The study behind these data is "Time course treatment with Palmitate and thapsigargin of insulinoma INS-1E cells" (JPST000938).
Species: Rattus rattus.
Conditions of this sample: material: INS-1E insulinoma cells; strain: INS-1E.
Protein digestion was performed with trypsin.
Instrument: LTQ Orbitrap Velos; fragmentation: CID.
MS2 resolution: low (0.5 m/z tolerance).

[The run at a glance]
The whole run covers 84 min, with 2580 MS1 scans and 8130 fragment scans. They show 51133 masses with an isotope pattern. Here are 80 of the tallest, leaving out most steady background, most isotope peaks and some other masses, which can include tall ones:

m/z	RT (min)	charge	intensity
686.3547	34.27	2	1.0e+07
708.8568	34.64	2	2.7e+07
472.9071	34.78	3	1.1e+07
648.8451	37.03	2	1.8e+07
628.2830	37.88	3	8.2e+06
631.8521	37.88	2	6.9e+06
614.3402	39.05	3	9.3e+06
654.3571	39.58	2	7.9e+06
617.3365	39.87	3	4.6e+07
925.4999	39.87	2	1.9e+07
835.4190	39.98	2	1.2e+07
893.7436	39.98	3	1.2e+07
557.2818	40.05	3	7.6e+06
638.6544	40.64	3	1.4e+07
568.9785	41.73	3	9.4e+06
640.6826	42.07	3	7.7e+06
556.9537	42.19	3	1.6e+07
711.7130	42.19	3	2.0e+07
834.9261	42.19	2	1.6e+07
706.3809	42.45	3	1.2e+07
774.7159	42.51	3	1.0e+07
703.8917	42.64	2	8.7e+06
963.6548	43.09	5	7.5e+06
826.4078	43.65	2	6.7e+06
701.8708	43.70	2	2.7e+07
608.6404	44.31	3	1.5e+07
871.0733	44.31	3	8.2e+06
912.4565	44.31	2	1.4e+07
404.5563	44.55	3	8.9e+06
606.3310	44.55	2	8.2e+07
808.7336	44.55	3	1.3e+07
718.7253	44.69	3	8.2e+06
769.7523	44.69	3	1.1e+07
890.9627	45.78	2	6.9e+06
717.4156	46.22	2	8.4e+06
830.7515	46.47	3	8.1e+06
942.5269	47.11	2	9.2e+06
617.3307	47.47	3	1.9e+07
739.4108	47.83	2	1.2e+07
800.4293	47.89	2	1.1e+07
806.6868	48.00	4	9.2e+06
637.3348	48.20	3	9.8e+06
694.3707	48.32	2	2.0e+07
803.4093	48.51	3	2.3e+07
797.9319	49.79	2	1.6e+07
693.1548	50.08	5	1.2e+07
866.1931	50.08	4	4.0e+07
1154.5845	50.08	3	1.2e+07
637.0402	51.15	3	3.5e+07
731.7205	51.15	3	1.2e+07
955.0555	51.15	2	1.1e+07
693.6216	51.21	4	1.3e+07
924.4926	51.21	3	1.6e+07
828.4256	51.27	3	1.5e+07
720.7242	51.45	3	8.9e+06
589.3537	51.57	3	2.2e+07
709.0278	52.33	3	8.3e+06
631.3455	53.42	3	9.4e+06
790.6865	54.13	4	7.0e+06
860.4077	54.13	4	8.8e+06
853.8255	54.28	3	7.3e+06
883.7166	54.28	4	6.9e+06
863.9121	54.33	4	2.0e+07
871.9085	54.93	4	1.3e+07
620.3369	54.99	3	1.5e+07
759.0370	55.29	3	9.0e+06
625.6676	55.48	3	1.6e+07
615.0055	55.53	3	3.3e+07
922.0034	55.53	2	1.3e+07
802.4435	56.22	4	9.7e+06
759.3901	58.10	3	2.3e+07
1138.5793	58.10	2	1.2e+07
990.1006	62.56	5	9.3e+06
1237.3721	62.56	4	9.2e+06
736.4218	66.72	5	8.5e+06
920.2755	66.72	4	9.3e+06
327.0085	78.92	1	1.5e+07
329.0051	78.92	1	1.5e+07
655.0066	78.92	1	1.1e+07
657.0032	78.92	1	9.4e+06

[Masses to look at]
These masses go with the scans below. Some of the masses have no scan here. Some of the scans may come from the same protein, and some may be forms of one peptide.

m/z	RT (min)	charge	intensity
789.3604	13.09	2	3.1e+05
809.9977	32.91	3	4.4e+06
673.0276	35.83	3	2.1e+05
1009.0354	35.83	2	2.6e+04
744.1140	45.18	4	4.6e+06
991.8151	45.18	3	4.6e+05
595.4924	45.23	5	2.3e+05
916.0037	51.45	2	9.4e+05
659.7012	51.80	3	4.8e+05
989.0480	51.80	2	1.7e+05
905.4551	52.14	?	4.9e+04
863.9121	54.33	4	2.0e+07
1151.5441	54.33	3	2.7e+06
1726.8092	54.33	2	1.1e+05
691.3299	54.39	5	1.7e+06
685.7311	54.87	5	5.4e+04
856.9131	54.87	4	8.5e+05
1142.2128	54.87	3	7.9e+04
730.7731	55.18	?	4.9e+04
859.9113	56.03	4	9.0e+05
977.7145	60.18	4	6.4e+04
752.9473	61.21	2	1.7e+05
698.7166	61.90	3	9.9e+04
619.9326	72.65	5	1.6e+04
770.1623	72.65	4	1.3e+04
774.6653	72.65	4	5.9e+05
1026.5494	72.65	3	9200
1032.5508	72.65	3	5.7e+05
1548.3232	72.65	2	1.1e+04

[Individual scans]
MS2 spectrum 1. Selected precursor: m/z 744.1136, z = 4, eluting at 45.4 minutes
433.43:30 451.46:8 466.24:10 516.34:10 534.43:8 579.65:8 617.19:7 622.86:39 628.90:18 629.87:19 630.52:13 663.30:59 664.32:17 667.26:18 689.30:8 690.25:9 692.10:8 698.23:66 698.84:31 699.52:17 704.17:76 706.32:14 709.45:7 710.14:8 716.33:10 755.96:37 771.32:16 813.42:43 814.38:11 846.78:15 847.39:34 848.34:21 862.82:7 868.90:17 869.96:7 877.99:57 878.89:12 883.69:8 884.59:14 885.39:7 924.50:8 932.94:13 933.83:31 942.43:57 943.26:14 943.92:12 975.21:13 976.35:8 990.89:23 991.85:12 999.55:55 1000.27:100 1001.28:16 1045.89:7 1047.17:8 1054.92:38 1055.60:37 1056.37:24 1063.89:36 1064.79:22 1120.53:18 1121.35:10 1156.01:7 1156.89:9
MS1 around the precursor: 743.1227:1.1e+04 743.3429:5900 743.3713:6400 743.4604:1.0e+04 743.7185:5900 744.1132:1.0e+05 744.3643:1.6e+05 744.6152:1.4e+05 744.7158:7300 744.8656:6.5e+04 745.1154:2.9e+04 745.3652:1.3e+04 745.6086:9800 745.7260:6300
Possible peptides: {"[iTRAQ8plex]-QTEALQDEEDDHSQVEELERLR": 0.99}
Source protein: Pyridoxal-dependent decarboxylase domain-containing protein 1 (Pdxdc1, A0A1W2Q6L1, Rattus norvegicus)
Fragment ions: b2-H2O 516.34; b2 534.43; y15^3+ 628.90; y10^2+ 629.87; b3 663.30; b3 isotope 664.32; y16^3+ 667.26; y11^2+ 698.23; a4 706.32; b4-H2O 716.33; y12^2+ 755.96; y19^3+ 771.32; y13^2+ 813.42; b5 847.39; b5 isotope 848.34; y14^2+ 877.99; y15^2+ 942.43; y16^2+ 1000.27; y17^2+ 1063.89; y18^2+ 1120.53; y19^2+ 1156.01

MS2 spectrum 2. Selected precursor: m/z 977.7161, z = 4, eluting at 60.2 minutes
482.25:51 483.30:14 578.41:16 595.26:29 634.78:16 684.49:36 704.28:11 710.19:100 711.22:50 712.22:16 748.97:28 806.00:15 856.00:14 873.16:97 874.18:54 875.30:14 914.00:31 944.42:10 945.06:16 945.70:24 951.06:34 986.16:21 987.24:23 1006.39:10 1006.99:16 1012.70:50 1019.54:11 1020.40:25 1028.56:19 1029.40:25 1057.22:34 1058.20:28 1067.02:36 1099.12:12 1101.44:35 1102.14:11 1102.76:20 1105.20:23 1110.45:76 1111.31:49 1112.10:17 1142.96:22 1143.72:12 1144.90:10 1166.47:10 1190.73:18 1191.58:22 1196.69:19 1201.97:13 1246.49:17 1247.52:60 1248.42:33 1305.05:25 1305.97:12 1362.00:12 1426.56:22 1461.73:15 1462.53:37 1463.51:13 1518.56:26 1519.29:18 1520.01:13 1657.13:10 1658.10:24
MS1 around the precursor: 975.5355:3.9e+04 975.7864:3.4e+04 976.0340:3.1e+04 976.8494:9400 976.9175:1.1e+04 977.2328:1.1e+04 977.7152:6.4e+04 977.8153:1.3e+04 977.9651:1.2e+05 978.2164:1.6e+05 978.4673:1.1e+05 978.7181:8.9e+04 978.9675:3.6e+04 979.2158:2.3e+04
Possible peptides: {"[iTRAQ8plex]-NATLSVHQLVENTDETYC[Carbamidomethyl]IDNEALYDIC[Carbamidomethyl]FR": 0.99}
Source protein: Tubulin beta-4B chain (Tubb4b, Q6P9T8, Rattus norvegicus) (or a close relative)
Fragment ions: y3 482.25; y3 isotope 483.30; b8^2+ 578.41; y4 595.26; b9^2+ 634.78; b10^2+ 684.49; b4 704.28; y5 710.19; y5 isotope 711.22; b11^2+ 748.97; b12^2+ 806.00; y6 873.16; y6 isotope 874.18; b14^2+ 914.00; y7 986.16; y24^3+ 1006.99; b16^2+ 1029.40; y8 1057.22; y8 isotope 1058.20; y17^2+ 1099.12; b17-H2O^2+ 1101.44; b17^2+ 1110.45; b18^2+ 1190.73; b19^2+ 1247.52; b20^2+ 1305.05; b21^2+ 1362.00; b22^2+ 1426.56; b23^2+ 1461.73; b24^2+ 1518.56; b26^2+ 1657.13

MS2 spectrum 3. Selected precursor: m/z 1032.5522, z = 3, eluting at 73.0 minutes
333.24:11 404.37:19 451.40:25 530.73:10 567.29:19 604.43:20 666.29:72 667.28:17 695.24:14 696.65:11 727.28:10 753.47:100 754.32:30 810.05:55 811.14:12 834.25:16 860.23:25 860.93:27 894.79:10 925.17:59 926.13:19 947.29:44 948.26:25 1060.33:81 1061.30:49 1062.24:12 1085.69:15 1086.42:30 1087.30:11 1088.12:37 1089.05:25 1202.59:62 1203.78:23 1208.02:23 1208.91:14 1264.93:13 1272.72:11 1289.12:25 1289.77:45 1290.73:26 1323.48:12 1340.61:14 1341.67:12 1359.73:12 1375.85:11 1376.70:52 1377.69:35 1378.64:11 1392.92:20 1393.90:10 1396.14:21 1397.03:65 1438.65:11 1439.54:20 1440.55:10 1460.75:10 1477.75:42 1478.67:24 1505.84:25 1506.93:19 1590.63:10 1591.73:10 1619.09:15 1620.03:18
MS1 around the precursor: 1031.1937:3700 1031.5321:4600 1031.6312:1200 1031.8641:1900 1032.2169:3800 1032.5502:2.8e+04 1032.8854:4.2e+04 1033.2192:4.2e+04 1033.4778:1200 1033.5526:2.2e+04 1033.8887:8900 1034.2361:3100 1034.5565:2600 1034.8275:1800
Possible peptides: {"[iTRAQ8plex]-VYVPALIFGQLLTSSNYDDDEK[iTRAQ8plex]": 0.99}
Source protein: DNA topoisomerase 2 (Top2b, A0A8I5Y7L4, Rattus norvegicus)
Fragment ions: y1 451.40; b2 567.29; b8^2+ 604.43; b3 666.29; b3 isotope 667.28; y3 695.24; b11^2+ 753.47; b12^2+ 810.05; b5 834.25; b13^2+ 860.93; y5 925.17; y5 isotope 926.13; b6 or b15^2+ 947.29; b7 1060.33; b7 isotope 1061.30; b17^2+ 1086.42; y6 1088.12; y6 isotope 1089.05; y7 1202.59; y7 isotope 1203.78; y20^2+ or b9 1264.93; y8 1289.77; y8 isotope 1290.73; b21^2+ 1323.48; y9 1376.70; y9 isotope 1377.69; y10 1477.75; y10 isotope 1478.67; b11 1505.84; b11 isotope 1506.93; y11 1590.63; y11 isotope 1591.73

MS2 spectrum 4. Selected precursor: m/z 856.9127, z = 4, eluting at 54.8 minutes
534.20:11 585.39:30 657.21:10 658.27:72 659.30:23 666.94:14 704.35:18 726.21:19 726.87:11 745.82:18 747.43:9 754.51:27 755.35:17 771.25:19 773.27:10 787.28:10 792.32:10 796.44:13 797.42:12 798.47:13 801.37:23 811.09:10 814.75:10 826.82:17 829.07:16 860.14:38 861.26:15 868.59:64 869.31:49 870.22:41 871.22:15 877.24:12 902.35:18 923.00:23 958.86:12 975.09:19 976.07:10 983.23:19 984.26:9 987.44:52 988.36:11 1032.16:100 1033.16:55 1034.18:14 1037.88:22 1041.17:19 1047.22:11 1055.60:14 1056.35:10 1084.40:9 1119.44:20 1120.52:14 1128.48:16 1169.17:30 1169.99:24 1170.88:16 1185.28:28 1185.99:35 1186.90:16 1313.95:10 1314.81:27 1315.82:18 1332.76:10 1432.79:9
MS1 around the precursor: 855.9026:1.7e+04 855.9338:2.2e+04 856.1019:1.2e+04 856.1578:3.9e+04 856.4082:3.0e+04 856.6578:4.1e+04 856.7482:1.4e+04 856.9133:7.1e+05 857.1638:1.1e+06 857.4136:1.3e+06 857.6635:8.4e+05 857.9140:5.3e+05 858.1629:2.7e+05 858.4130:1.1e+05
Possible peptides: {"[iTRAQ8plex]-FW[Trp->Kynurenin]EVISDEHGIDPTGTYHGDSDLQLER": 0.85}
Source protein: Tubulin beta-4B chain (Tubb4b, Q6P9T8, Rattus norvegicus)
Fragment ions: y5 658.27; y5 isotope 659.30; y19^3+ 704.35; b9^2+ 726.21; y13^2+ 745.82; b3 771.25; y6 773.27; y14^2+ 796.44; y7 860.14; y7 isotope 861.26; b12^2+ 868.59; y16^2+ 902.35; y17^2+ or b14-H2O^2+ 958.86; y8 975.09; y8 isotope 976.07; b5 983.23; b5 isotope 984.26; y18^2+ 987.44; y9 1032.16; y9 isotope 1033.16; b16-H2O^2+ 1037.88; y19^2+ 1055.60; b17-H2O^2+ 1119.44; b17^2+ 1128.48; y10 1169.17; y10 isotope 1169.99; b7 1185.28

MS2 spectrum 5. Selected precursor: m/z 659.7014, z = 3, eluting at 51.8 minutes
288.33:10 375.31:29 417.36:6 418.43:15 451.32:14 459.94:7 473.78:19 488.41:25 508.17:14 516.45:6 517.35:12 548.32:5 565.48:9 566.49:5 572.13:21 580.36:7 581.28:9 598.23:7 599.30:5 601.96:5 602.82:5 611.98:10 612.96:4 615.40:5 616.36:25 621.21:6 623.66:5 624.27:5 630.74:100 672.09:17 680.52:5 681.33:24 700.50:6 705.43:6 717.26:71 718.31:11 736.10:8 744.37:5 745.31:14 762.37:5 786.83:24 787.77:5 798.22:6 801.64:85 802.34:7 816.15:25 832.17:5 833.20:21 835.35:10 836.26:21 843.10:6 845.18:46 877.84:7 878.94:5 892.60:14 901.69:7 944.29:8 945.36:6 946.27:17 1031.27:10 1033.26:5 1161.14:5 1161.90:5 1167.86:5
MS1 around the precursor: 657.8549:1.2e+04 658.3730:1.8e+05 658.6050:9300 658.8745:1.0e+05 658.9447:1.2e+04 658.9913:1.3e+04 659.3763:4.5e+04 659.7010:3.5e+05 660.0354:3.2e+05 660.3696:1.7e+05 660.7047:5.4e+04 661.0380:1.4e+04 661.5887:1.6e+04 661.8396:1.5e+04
Possible peptides: {"[iTRAQ8plex]-IDGQDISQVTQISLR": 0.99}
Source protein: ATP-binding cassette sub-family B member 6 (Abcb6, O70595, Rattus norvegicus)
Fragment ions: y2 288.33; y3 375.31; b6^2+ 473.78; y4 488.41; y9^2+ 516.45; b7^2+ 517.35; b3-H2O or b8-H2O^2+ 572.13; b8^2+ 581.28; y5-H2O 598.23; y5 616.36; b9^2+ or y11^2+ 630.74; b10^2+ 681.33; y6 717.26; b11^2+ 745.31; b12^2+ 801.64; y7 or b5-NH3 816.15; b5 833.20; b13-H2O^2+ 836.26; b13^2+ 845.18; y8 944.29; y8 isotope 945.36; b6 946.27; y9 1031.27

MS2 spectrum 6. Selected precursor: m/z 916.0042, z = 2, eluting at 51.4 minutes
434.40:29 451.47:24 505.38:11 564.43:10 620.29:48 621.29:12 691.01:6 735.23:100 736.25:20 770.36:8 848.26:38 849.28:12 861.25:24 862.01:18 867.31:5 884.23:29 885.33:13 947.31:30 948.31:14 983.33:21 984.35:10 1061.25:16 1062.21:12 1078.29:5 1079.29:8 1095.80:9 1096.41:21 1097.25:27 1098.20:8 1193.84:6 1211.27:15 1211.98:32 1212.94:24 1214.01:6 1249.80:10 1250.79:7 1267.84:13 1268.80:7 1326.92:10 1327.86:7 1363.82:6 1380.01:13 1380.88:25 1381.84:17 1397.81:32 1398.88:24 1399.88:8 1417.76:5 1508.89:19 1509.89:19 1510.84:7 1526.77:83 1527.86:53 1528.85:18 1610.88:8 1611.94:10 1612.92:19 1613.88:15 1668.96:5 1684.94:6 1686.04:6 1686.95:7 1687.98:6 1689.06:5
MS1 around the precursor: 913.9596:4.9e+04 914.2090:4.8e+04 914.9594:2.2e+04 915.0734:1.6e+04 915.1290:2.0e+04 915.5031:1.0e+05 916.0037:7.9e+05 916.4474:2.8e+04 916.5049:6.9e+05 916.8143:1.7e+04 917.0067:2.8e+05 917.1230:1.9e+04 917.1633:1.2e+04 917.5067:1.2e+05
Possible peptides: {"[iTRAQ8plex]-EAEDVYQAGIK[iTRAQ8plex]": 0.60}
Source protein: dolichyl-phosphate-mannose--protein mannosyltransferase (Tmtc1, A0ABK0LJ67, Rattus norvegicus), if the peptide is right
Fragment ions: b1 434.40; y1 451.47; b2 505.38; y2 564.43; b5 848.26; b5 isotope 849.28; b8-NH3 1193.84; b9-H2O 1249.80; b9 1267.84; b9 isotope 1268.80; y9 1326.92; y9 isotope 1327.86; b10-NH3 1363.82; b10 or y10-NH3 1380.88; y10 1397.81; y10 isotope 1398.88

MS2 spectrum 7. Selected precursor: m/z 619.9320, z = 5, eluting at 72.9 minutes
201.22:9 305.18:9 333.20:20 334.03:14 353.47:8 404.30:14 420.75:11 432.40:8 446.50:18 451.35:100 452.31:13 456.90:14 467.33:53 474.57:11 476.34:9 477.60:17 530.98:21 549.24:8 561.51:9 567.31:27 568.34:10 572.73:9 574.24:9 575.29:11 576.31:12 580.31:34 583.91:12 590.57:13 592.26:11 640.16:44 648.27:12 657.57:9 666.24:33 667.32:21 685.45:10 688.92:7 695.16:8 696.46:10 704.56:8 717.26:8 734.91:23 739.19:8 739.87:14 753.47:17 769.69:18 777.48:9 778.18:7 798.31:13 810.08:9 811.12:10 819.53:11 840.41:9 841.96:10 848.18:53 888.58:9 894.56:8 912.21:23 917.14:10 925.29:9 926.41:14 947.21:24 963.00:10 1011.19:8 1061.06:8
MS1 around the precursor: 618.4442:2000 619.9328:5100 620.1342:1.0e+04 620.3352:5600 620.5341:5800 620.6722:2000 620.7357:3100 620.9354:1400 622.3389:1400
The same neutral mass as scan 3, at another charge and at about the same time. Shared peaks include scan 3's b2, b3, b11^2+, b12^2+, y1, y3 and y5.
Possible peptides: {"[iTRAQ8plex]-VYVPALIFGQLLTSSNYDDDEK[iTRAQ8plex]": 0.99}
Source protein: DNA topoisomerase 2 (Top2b, A0A8I5Y7L4, Rattus norvegicus)
Fragment ions: b1 404.30; y1 451.35; y1 isotope 452.31; b2-H2O 549.24; b2 567.31; b2 isotope 568.34; y2 580.31; b3-H2O 648.27; b3 666.24; y9^2+ 688.92; y3 695.16; y10^2+ 739.19; b11^2+ 753.47; b12^2+ 810.08; y5 925.29

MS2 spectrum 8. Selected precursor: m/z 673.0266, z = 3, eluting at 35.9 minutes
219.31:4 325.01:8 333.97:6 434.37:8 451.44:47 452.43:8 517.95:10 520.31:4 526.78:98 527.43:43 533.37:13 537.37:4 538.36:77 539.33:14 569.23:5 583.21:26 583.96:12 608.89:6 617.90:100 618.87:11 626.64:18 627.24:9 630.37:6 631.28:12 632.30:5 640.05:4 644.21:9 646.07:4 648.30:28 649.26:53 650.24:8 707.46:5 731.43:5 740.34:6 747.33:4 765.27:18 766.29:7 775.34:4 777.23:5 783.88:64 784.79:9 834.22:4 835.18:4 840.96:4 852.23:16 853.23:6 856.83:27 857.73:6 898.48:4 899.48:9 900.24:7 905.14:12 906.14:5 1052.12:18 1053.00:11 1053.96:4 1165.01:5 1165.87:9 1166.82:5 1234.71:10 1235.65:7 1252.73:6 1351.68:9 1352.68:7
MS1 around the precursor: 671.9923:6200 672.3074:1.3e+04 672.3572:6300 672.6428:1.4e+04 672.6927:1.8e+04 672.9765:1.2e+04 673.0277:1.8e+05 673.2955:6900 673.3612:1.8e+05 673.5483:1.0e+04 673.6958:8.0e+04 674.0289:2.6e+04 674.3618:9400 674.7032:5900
Possible peptides: {"[iTRAQ8plex]-EVDEQM[Oxidation]LSVQSK[iTRAQ8plex]": 0.99}
Source protein: a variant or close relative of Tubulin beta-4B chain (Tubb4b, Q6P9T8, Rattus norvegicus)
Fragment ions: b1 or y1-NH3 434.37; y1 451.44; y1 isotope 452.43; b6-H2O^2+ 517.95; y2-H2O 520.31; b6^2+ 526.78; b2 533.37; y2 538.36; y2 isotope 539.33; b7^2+ 583.21; b8-H2O^2+ 617.90; b8^2+ 626.64; b3-H2O 630.37; b3 648.30; y3-NH3 649.26; y3-NH3 isotope 650.24; b10-H2O^2+ 731.43; b10^2+ 740.34; y4-H2O 747.33; y4 765.27; y4 isotope 766.29; b4 777.23; b11^2+ 783.88; y5 852.23; y5 isotope 853.23; b8 1252.73; b9 1351.68

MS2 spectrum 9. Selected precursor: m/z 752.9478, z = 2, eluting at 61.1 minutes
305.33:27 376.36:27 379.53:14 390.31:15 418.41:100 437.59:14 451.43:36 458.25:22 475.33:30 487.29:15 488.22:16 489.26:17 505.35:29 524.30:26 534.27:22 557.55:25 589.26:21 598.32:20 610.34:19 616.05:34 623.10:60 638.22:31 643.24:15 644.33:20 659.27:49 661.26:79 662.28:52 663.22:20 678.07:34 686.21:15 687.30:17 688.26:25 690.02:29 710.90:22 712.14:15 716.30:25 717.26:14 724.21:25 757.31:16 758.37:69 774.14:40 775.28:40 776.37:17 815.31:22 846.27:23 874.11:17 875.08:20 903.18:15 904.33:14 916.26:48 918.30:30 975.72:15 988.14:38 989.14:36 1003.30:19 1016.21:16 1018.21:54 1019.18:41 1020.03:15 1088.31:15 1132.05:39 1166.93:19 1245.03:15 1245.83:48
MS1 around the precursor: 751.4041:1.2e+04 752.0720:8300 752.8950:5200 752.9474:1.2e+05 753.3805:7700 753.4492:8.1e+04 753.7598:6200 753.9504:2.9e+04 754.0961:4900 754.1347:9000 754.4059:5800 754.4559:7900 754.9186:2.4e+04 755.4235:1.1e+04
Possible peptides: {"[iTRAQ8plex]-ALGLVGTSELQL": 0.99}
Source protein: Formin homology 2 domain containing 3 (Fhod3, F1LRX2, Rattus norvegicus)
Fragment ions: b1 376.36; b2 489.26; y5 589.26; b4 659.27; y6 690.02; b5 758.37; b6 815.31; y8 846.27; b7 916.26; b8 1003.30; y10 1016.21; b10 1245.83

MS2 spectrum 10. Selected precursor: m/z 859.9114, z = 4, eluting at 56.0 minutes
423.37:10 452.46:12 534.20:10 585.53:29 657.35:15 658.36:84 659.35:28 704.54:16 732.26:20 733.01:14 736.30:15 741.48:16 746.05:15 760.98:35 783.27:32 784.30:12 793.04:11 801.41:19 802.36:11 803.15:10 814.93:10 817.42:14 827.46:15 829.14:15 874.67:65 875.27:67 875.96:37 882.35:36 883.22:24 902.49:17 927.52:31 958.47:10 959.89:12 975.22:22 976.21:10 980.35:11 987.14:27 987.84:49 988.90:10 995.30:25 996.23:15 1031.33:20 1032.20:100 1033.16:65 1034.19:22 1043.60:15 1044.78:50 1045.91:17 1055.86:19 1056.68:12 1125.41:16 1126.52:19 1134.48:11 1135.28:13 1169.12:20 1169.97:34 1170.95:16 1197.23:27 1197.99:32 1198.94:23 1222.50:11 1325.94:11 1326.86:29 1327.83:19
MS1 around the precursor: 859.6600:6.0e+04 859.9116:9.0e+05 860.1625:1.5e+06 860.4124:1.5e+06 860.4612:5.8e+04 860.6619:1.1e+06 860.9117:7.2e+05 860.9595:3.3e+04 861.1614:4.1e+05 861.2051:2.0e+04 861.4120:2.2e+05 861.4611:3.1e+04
Relative to scan 4, this peptide measures about 11.99 Da heavier. The peaks in common include scan 4's y5, y8, y9, y13^2+, y16^2+, y18^2+, y19^2+ and y19^3+. Shifted by that mass, divided by the ion's charge: scan 4's b3 to 783.27, b5 to 995.30, b9^2+ to 732.26, b17^2+ to 1134.48.
Possible peptides: {"[iTRAQ8plex]-FW[Oxidation]EVISDEHGIDPTGTYHGDSDLQLER": 0.70}
Source protein: Tubulin beta-4B chain (Tubb4b, Q6P9T8, Rattus norvegicus), if the peptide is right
Fragment ions: y5 658.36; y5 isotope 659.35; y19^3+ 704.54; b9^2+ 732.26; y13^2+ 746.05; b10^2+ 760.98; b3 783.27; b3 isotope 784.30; y22^3+ 814.93; b11^2+ 817.42; b12^2+ 875.27; b4 882.35; b4 isotope 883.22; y16^2+ 902.49; y8 975.22; y8 isotope 976.21; y18^2+ 987.84; b5 995.30; b5 isotope 996.23; y9 1032.20; y9 isotope 1033.16; y19^2+ 1055.86; b17^2+ 1134.48; b19-H2O^2+ 1222.50

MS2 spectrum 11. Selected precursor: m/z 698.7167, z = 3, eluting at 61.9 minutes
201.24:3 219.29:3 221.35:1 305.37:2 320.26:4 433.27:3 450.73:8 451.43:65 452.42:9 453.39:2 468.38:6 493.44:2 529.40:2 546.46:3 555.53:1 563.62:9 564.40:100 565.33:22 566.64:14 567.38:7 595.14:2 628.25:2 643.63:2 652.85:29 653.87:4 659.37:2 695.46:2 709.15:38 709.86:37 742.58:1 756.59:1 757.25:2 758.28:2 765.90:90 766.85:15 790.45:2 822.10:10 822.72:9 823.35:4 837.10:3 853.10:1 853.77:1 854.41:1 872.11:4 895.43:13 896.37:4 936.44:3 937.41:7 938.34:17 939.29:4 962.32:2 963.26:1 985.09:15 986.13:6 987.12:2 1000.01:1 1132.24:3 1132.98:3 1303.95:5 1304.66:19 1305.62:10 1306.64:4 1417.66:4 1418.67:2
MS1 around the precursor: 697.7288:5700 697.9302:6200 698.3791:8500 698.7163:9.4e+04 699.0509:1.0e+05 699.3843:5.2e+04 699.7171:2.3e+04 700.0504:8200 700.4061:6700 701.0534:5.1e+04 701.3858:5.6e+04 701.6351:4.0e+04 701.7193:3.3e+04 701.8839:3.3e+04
Possible peptides: {"[iTRAQ8plex]-YC[Carbamidomethyl]EDLFGDLLLK[iTRAQ8plex]": 0.99}
Source protein: 1-phosphatidylinositol 4,5-bisphosphate phosphodiesterase beta-4 (Plcb4, Q9QW07, Rattus norvegicus)
Fragment ions: y1-H2O 433.27; y1 451.43; y1 isotope 452.42; b1 468.38; y2 564.40; y2 isotope 565.33; b6^2+ 566.64; b8^2+ 652.85; b9^2+ 709.15; b10^2+ 765.90; b11^2+ 822.72; b8 1304.66; b8 isotope 1305.62; b9 1417.66; b9 isotope 1418.67

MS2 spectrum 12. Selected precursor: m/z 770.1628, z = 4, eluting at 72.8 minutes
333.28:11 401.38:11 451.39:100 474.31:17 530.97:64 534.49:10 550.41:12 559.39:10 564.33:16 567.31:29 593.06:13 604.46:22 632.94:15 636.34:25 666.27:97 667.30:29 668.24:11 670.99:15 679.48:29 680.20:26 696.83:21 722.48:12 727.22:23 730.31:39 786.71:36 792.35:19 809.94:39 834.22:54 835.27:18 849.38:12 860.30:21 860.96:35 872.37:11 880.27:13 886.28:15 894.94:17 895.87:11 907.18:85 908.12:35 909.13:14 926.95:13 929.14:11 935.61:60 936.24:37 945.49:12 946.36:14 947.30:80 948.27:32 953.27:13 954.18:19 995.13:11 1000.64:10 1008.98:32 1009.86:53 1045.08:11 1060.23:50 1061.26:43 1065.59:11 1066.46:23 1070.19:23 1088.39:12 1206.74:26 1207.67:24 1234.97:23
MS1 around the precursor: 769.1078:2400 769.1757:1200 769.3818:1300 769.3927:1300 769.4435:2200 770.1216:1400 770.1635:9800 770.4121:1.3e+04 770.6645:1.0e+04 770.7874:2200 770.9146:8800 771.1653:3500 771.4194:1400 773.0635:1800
Possible peptides: unassigned

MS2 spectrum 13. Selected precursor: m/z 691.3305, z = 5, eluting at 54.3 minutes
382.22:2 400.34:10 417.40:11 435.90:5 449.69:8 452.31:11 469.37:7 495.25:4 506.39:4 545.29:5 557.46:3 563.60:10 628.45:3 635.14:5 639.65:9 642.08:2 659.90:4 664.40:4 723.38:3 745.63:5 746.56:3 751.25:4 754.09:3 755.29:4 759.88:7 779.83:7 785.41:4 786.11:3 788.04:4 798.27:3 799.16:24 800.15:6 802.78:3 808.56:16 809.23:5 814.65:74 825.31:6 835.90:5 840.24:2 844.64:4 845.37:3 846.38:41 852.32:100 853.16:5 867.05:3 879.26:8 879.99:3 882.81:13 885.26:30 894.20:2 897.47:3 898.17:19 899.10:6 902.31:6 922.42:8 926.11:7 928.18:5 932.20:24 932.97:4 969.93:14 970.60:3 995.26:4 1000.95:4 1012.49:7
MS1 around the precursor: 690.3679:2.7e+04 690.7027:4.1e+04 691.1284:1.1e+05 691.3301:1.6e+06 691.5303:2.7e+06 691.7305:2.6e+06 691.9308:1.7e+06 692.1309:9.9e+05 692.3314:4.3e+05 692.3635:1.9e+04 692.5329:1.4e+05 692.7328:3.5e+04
Possible peptides: {"[iTRAQ8plex]-FW[Dioxidation]EVISDEHGIDPTGTYHGDSDLQLER": 0.85}
Source protein: Tubulin beta-4B chain (Tubb4b, Q6P9T8, Rattus norvegicus)
Fragment ions: y3 417.40; b1 452.31; y4 545.29; y15^3+ 563.60; y17^3+ 639.65; b3 799.16; b3 isotope 800.15; y22^3+ 814.65; y23^3+ 852.32; b12^2+ 882.81; y24^3+ 885.26; b4 898.17; b4 isotope 899.10

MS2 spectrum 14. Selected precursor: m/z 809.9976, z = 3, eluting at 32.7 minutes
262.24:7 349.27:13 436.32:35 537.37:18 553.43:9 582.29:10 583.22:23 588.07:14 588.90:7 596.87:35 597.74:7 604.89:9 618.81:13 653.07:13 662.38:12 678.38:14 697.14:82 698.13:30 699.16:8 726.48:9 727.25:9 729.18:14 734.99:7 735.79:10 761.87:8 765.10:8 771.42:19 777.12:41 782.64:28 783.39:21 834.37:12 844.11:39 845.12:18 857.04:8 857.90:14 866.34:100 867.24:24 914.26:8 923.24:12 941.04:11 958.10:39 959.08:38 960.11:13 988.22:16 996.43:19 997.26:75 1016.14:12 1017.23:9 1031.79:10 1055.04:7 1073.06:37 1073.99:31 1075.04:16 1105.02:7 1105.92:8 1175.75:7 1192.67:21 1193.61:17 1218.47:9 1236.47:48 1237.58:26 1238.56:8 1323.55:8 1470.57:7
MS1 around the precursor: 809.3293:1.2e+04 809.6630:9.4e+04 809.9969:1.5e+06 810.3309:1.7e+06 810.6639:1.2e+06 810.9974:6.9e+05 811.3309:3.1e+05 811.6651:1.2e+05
Possible peptides: unassigned

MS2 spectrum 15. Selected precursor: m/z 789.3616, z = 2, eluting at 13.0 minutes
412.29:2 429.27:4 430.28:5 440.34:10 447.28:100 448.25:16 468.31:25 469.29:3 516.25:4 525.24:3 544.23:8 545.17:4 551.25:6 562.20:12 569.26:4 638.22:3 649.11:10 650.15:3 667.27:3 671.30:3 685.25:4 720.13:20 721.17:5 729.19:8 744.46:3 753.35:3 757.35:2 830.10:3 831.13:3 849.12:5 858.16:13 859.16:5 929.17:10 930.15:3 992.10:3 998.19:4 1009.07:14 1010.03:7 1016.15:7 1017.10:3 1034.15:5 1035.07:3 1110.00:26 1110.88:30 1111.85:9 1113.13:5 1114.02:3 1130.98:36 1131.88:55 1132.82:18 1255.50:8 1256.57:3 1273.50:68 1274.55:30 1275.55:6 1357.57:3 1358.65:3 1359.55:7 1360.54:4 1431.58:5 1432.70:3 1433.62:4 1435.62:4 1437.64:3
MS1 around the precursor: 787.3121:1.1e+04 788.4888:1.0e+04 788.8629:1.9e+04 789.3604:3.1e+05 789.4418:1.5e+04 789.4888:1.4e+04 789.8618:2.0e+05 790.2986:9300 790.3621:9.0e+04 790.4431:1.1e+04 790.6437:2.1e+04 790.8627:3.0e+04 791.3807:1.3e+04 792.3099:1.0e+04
Possible peptides: {"[iTRAQ8plex]-YTC[Carbamidomethyl]EASN[Deamidated]GSGAR": 0.99}
Source protein: Myosin light chain kinase, smooth muscle (Mylk, D3ZFU9, Rattus norvegicus)
Fragment ions: a1 440.34; y5 447.28; y5 isotope 448.25; b1 468.31; b1 isotope 469.29; y6-H2O 544.23; b2-H2O 551.25; y6 562.20; b2 569.26; y7 649.11; y7 isotope 650.15; y8 720.13; y8 isotope 721.17; b3 729.19; a4 830.10; y9 849.12; b4 858.16; b4 isotope 859.16; b5 929.17; b5 isotope 930.15; b6-H2O 998.19; y10 1009.07; y10 isotope 1010.03; b6 1016.15; b6 isotope 1017.10; y11 1110.00

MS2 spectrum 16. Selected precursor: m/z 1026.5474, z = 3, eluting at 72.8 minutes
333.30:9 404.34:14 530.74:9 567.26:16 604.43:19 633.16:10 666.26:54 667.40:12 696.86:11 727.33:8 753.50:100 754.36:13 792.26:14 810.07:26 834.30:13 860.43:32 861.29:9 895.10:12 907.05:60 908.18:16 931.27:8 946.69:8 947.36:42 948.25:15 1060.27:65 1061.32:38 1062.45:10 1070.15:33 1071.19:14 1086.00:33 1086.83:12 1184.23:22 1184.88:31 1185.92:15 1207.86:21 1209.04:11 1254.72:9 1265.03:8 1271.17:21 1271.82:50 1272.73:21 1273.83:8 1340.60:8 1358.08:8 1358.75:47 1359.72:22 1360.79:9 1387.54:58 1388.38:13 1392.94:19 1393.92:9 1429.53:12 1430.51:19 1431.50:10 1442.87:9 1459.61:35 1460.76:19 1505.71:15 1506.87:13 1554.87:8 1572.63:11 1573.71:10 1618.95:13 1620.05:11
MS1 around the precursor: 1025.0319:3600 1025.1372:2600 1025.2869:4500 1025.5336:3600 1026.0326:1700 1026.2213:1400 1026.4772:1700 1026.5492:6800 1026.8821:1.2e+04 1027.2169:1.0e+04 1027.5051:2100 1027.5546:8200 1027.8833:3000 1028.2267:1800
Possible peptides: {"[iTRAQ8plex]-VYVPALIFGQLLTSSNYDD[Dehydrated]DEK[iTRAQ8plex]": 0.35, "[iTRAQ8plex]-VYVPALIFGQLLTSSNYDDD[Dehydrated]EK[iTRAQ8plex]": 0.35, "[iTRAQ8plex]-VYVPALIFGQLLTSSNYDDDE[Dehydrated]K[iTRAQ8plex]": 0.10, "[iTRAQ8plex]-VYVPALIFGQLLTSSNYD[Dehydrated]DDEK[iTRAQ8plex]": 0.05}
Source protein: DNA topoisomerase 2 (Top2b, A0A8I5Y7L4, Rattus norvegicus)
Fragment ions (best match): b2 567.26; b8^2+ 604.43; b3 666.26; b3 isotope 667.40; b11^2+ 753.50; y4 792.26; b12^2+ 810.07; b5 834.30; b13^2+ 860.43; b14-H2O^2+ 895.10; y5 or y13^2+ 907.05; b6 or b15^2+ 947.36; y6 1070.15; y6 isotope 1071.19; b17^2+ 1086.00; y7 1184.23; y9 1358.75; y9 isotope 1359.72; y10 1459.61; y10 isotope 1460.76; b11 1505.71; b11 isotope 1506.87; y11 1572.63; y11 isotope 1573.71; b12 1618.95; b12 isotope 1620.05

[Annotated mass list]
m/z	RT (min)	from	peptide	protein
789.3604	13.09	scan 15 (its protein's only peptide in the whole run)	[iTRAQ8plex]-YTC[Carbamidomethyl]EASN[Deamidated]GSGAR	Mylk (rests on one peptide)
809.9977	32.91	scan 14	not assigned	-
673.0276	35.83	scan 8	[iTRAQ8plex]-EVDEQM[Oxidation]LSVQSK[iTRAQ8plex]	a variant or close relative of Tubb4b
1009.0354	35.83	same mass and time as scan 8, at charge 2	[iTRAQ8plex]-EVDEQM[Oxidation]LSVQSK[iTRAQ8plex]	a variant or close relative of Tubb4b
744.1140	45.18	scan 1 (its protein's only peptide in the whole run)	[iTRAQ8plex]-QTEALQDEEDDHSQVEELERLR	Pdxdc1 (rests on one peptide)
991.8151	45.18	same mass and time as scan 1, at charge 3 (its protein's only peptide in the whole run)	[iTRAQ8plex]-QTEALQDEEDDHSQVEELERLR	Pdxdc1 (rests on one peptide)
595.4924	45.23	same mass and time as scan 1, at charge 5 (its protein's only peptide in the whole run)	[iTRAQ8plex]-QTEALQDEEDDHSQVEELERLR	Pdxdc1 (rests on one peptide)
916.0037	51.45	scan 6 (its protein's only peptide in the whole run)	[iTRAQ8plex]-EAEDVYQAGIK[iTRAQ8plex] (uncertain)	Tmtc1, if the peptide is right (rests on one peptide)
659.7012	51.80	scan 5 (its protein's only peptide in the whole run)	[iTRAQ8plex]-IDGQDISQVTQISLR	Abcb6 (rests on one peptide)
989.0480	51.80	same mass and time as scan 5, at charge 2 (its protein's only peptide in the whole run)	[iTRAQ8plex]-IDGQDISQVTQISLR	Abcb6 (rests on one peptide)
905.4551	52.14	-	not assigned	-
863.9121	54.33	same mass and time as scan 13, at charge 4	[iTRAQ8plex]-FW[Dioxidation]EVISDEHGIDPTGTYHGDSDLQLER	Tubb4b
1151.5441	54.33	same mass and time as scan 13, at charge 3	[iTRAQ8plex]-FW[Dioxidation]EVISDEHGIDPTGTYHGDSDLQLER	Tubb4b
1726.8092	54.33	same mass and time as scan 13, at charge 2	[iTRAQ8plex]-FW[Dioxidation]EVISDEHGIDPTGTYHGDSDLQLER	Tubb4b
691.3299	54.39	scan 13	[iTRAQ8plex]-FW[Dioxidation]EVISDEHGIDPTGTYHGDSDLQLER	Tubb4b
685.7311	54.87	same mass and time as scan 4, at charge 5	[iTRAQ8plex]-FW[Trp->Kynurenin]EVISDEHGIDPTGTYHGDSDLQLER	Tubb4b
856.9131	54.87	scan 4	[iTRAQ8plex]-FW[Trp->Kynurenin]EVISDEHGIDPTGTYHGDSDLQLER	Tubb4b
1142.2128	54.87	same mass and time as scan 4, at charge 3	[iTRAQ8plex]-FW[Trp->Kynurenin]EVISDEHGIDPTGTYHGDSDLQLER	Tubb4b
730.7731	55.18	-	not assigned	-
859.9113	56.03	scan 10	[iTRAQ8plex]-FW[Oxidation]EVISDEHGIDPTGTYHGDSDLQLER (uncertain)	Tubb4b, if the peptide is right
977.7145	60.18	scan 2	[iTRAQ8plex]-NATLSVHQLVENTDETYC[Carbamidomethyl]IDNEALYDIC[Carbamidomethyl]FR	Tubb4b (or a close relative)
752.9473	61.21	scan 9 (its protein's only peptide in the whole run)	[iTRAQ8plex]-ALGLVGTSELQL	Fhod3 (rests on one peptide)
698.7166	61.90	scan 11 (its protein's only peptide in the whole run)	[iTRAQ8plex]-YC[Carbamidomethyl]EDLFGDLLLK[iTRAQ8plex]	Plcb4 (rests on one peptide)
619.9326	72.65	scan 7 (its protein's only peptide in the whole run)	[iTRAQ8plex]-VYVPALIFGQLLTSSNYDDDEK[iTRAQ8plex]	Top2b (rests on one peptide)
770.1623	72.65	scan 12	not assigned	-
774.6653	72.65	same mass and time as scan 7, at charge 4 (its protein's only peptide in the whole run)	[iTRAQ8plex]-VYVPALIFGQLLTSSNYDDDEK[iTRAQ8plex]	Top2b (rests on one peptide)
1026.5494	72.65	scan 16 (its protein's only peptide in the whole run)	[iTRAQ8plex]-VYVPALIFGQLLTSSNYDD[Dehydrated]DEK[iTRAQ8plex] (site uncertain)	Top2b (rests on one peptide)
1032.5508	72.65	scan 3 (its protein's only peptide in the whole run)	[iTRAQ8plex]-VYVPALIFGQLLTSSNYDDDEK[iTRAQ8plex]	Top2b (rests on one peptide)
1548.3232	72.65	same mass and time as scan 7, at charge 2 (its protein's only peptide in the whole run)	[iTRAQ8plex]-VYVPALIFGQLLTSSNYDDDEK[iTRAQ8plex]	Top2b (rests on one peptide)

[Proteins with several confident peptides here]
- Scans 2, 4, 8 and 13: 3 peptides of Tubulin beta-4B chain (Tubb4b, Q6P9T8, Rattus norvegicus) or of its close relatives. Scan 10 may belong here too.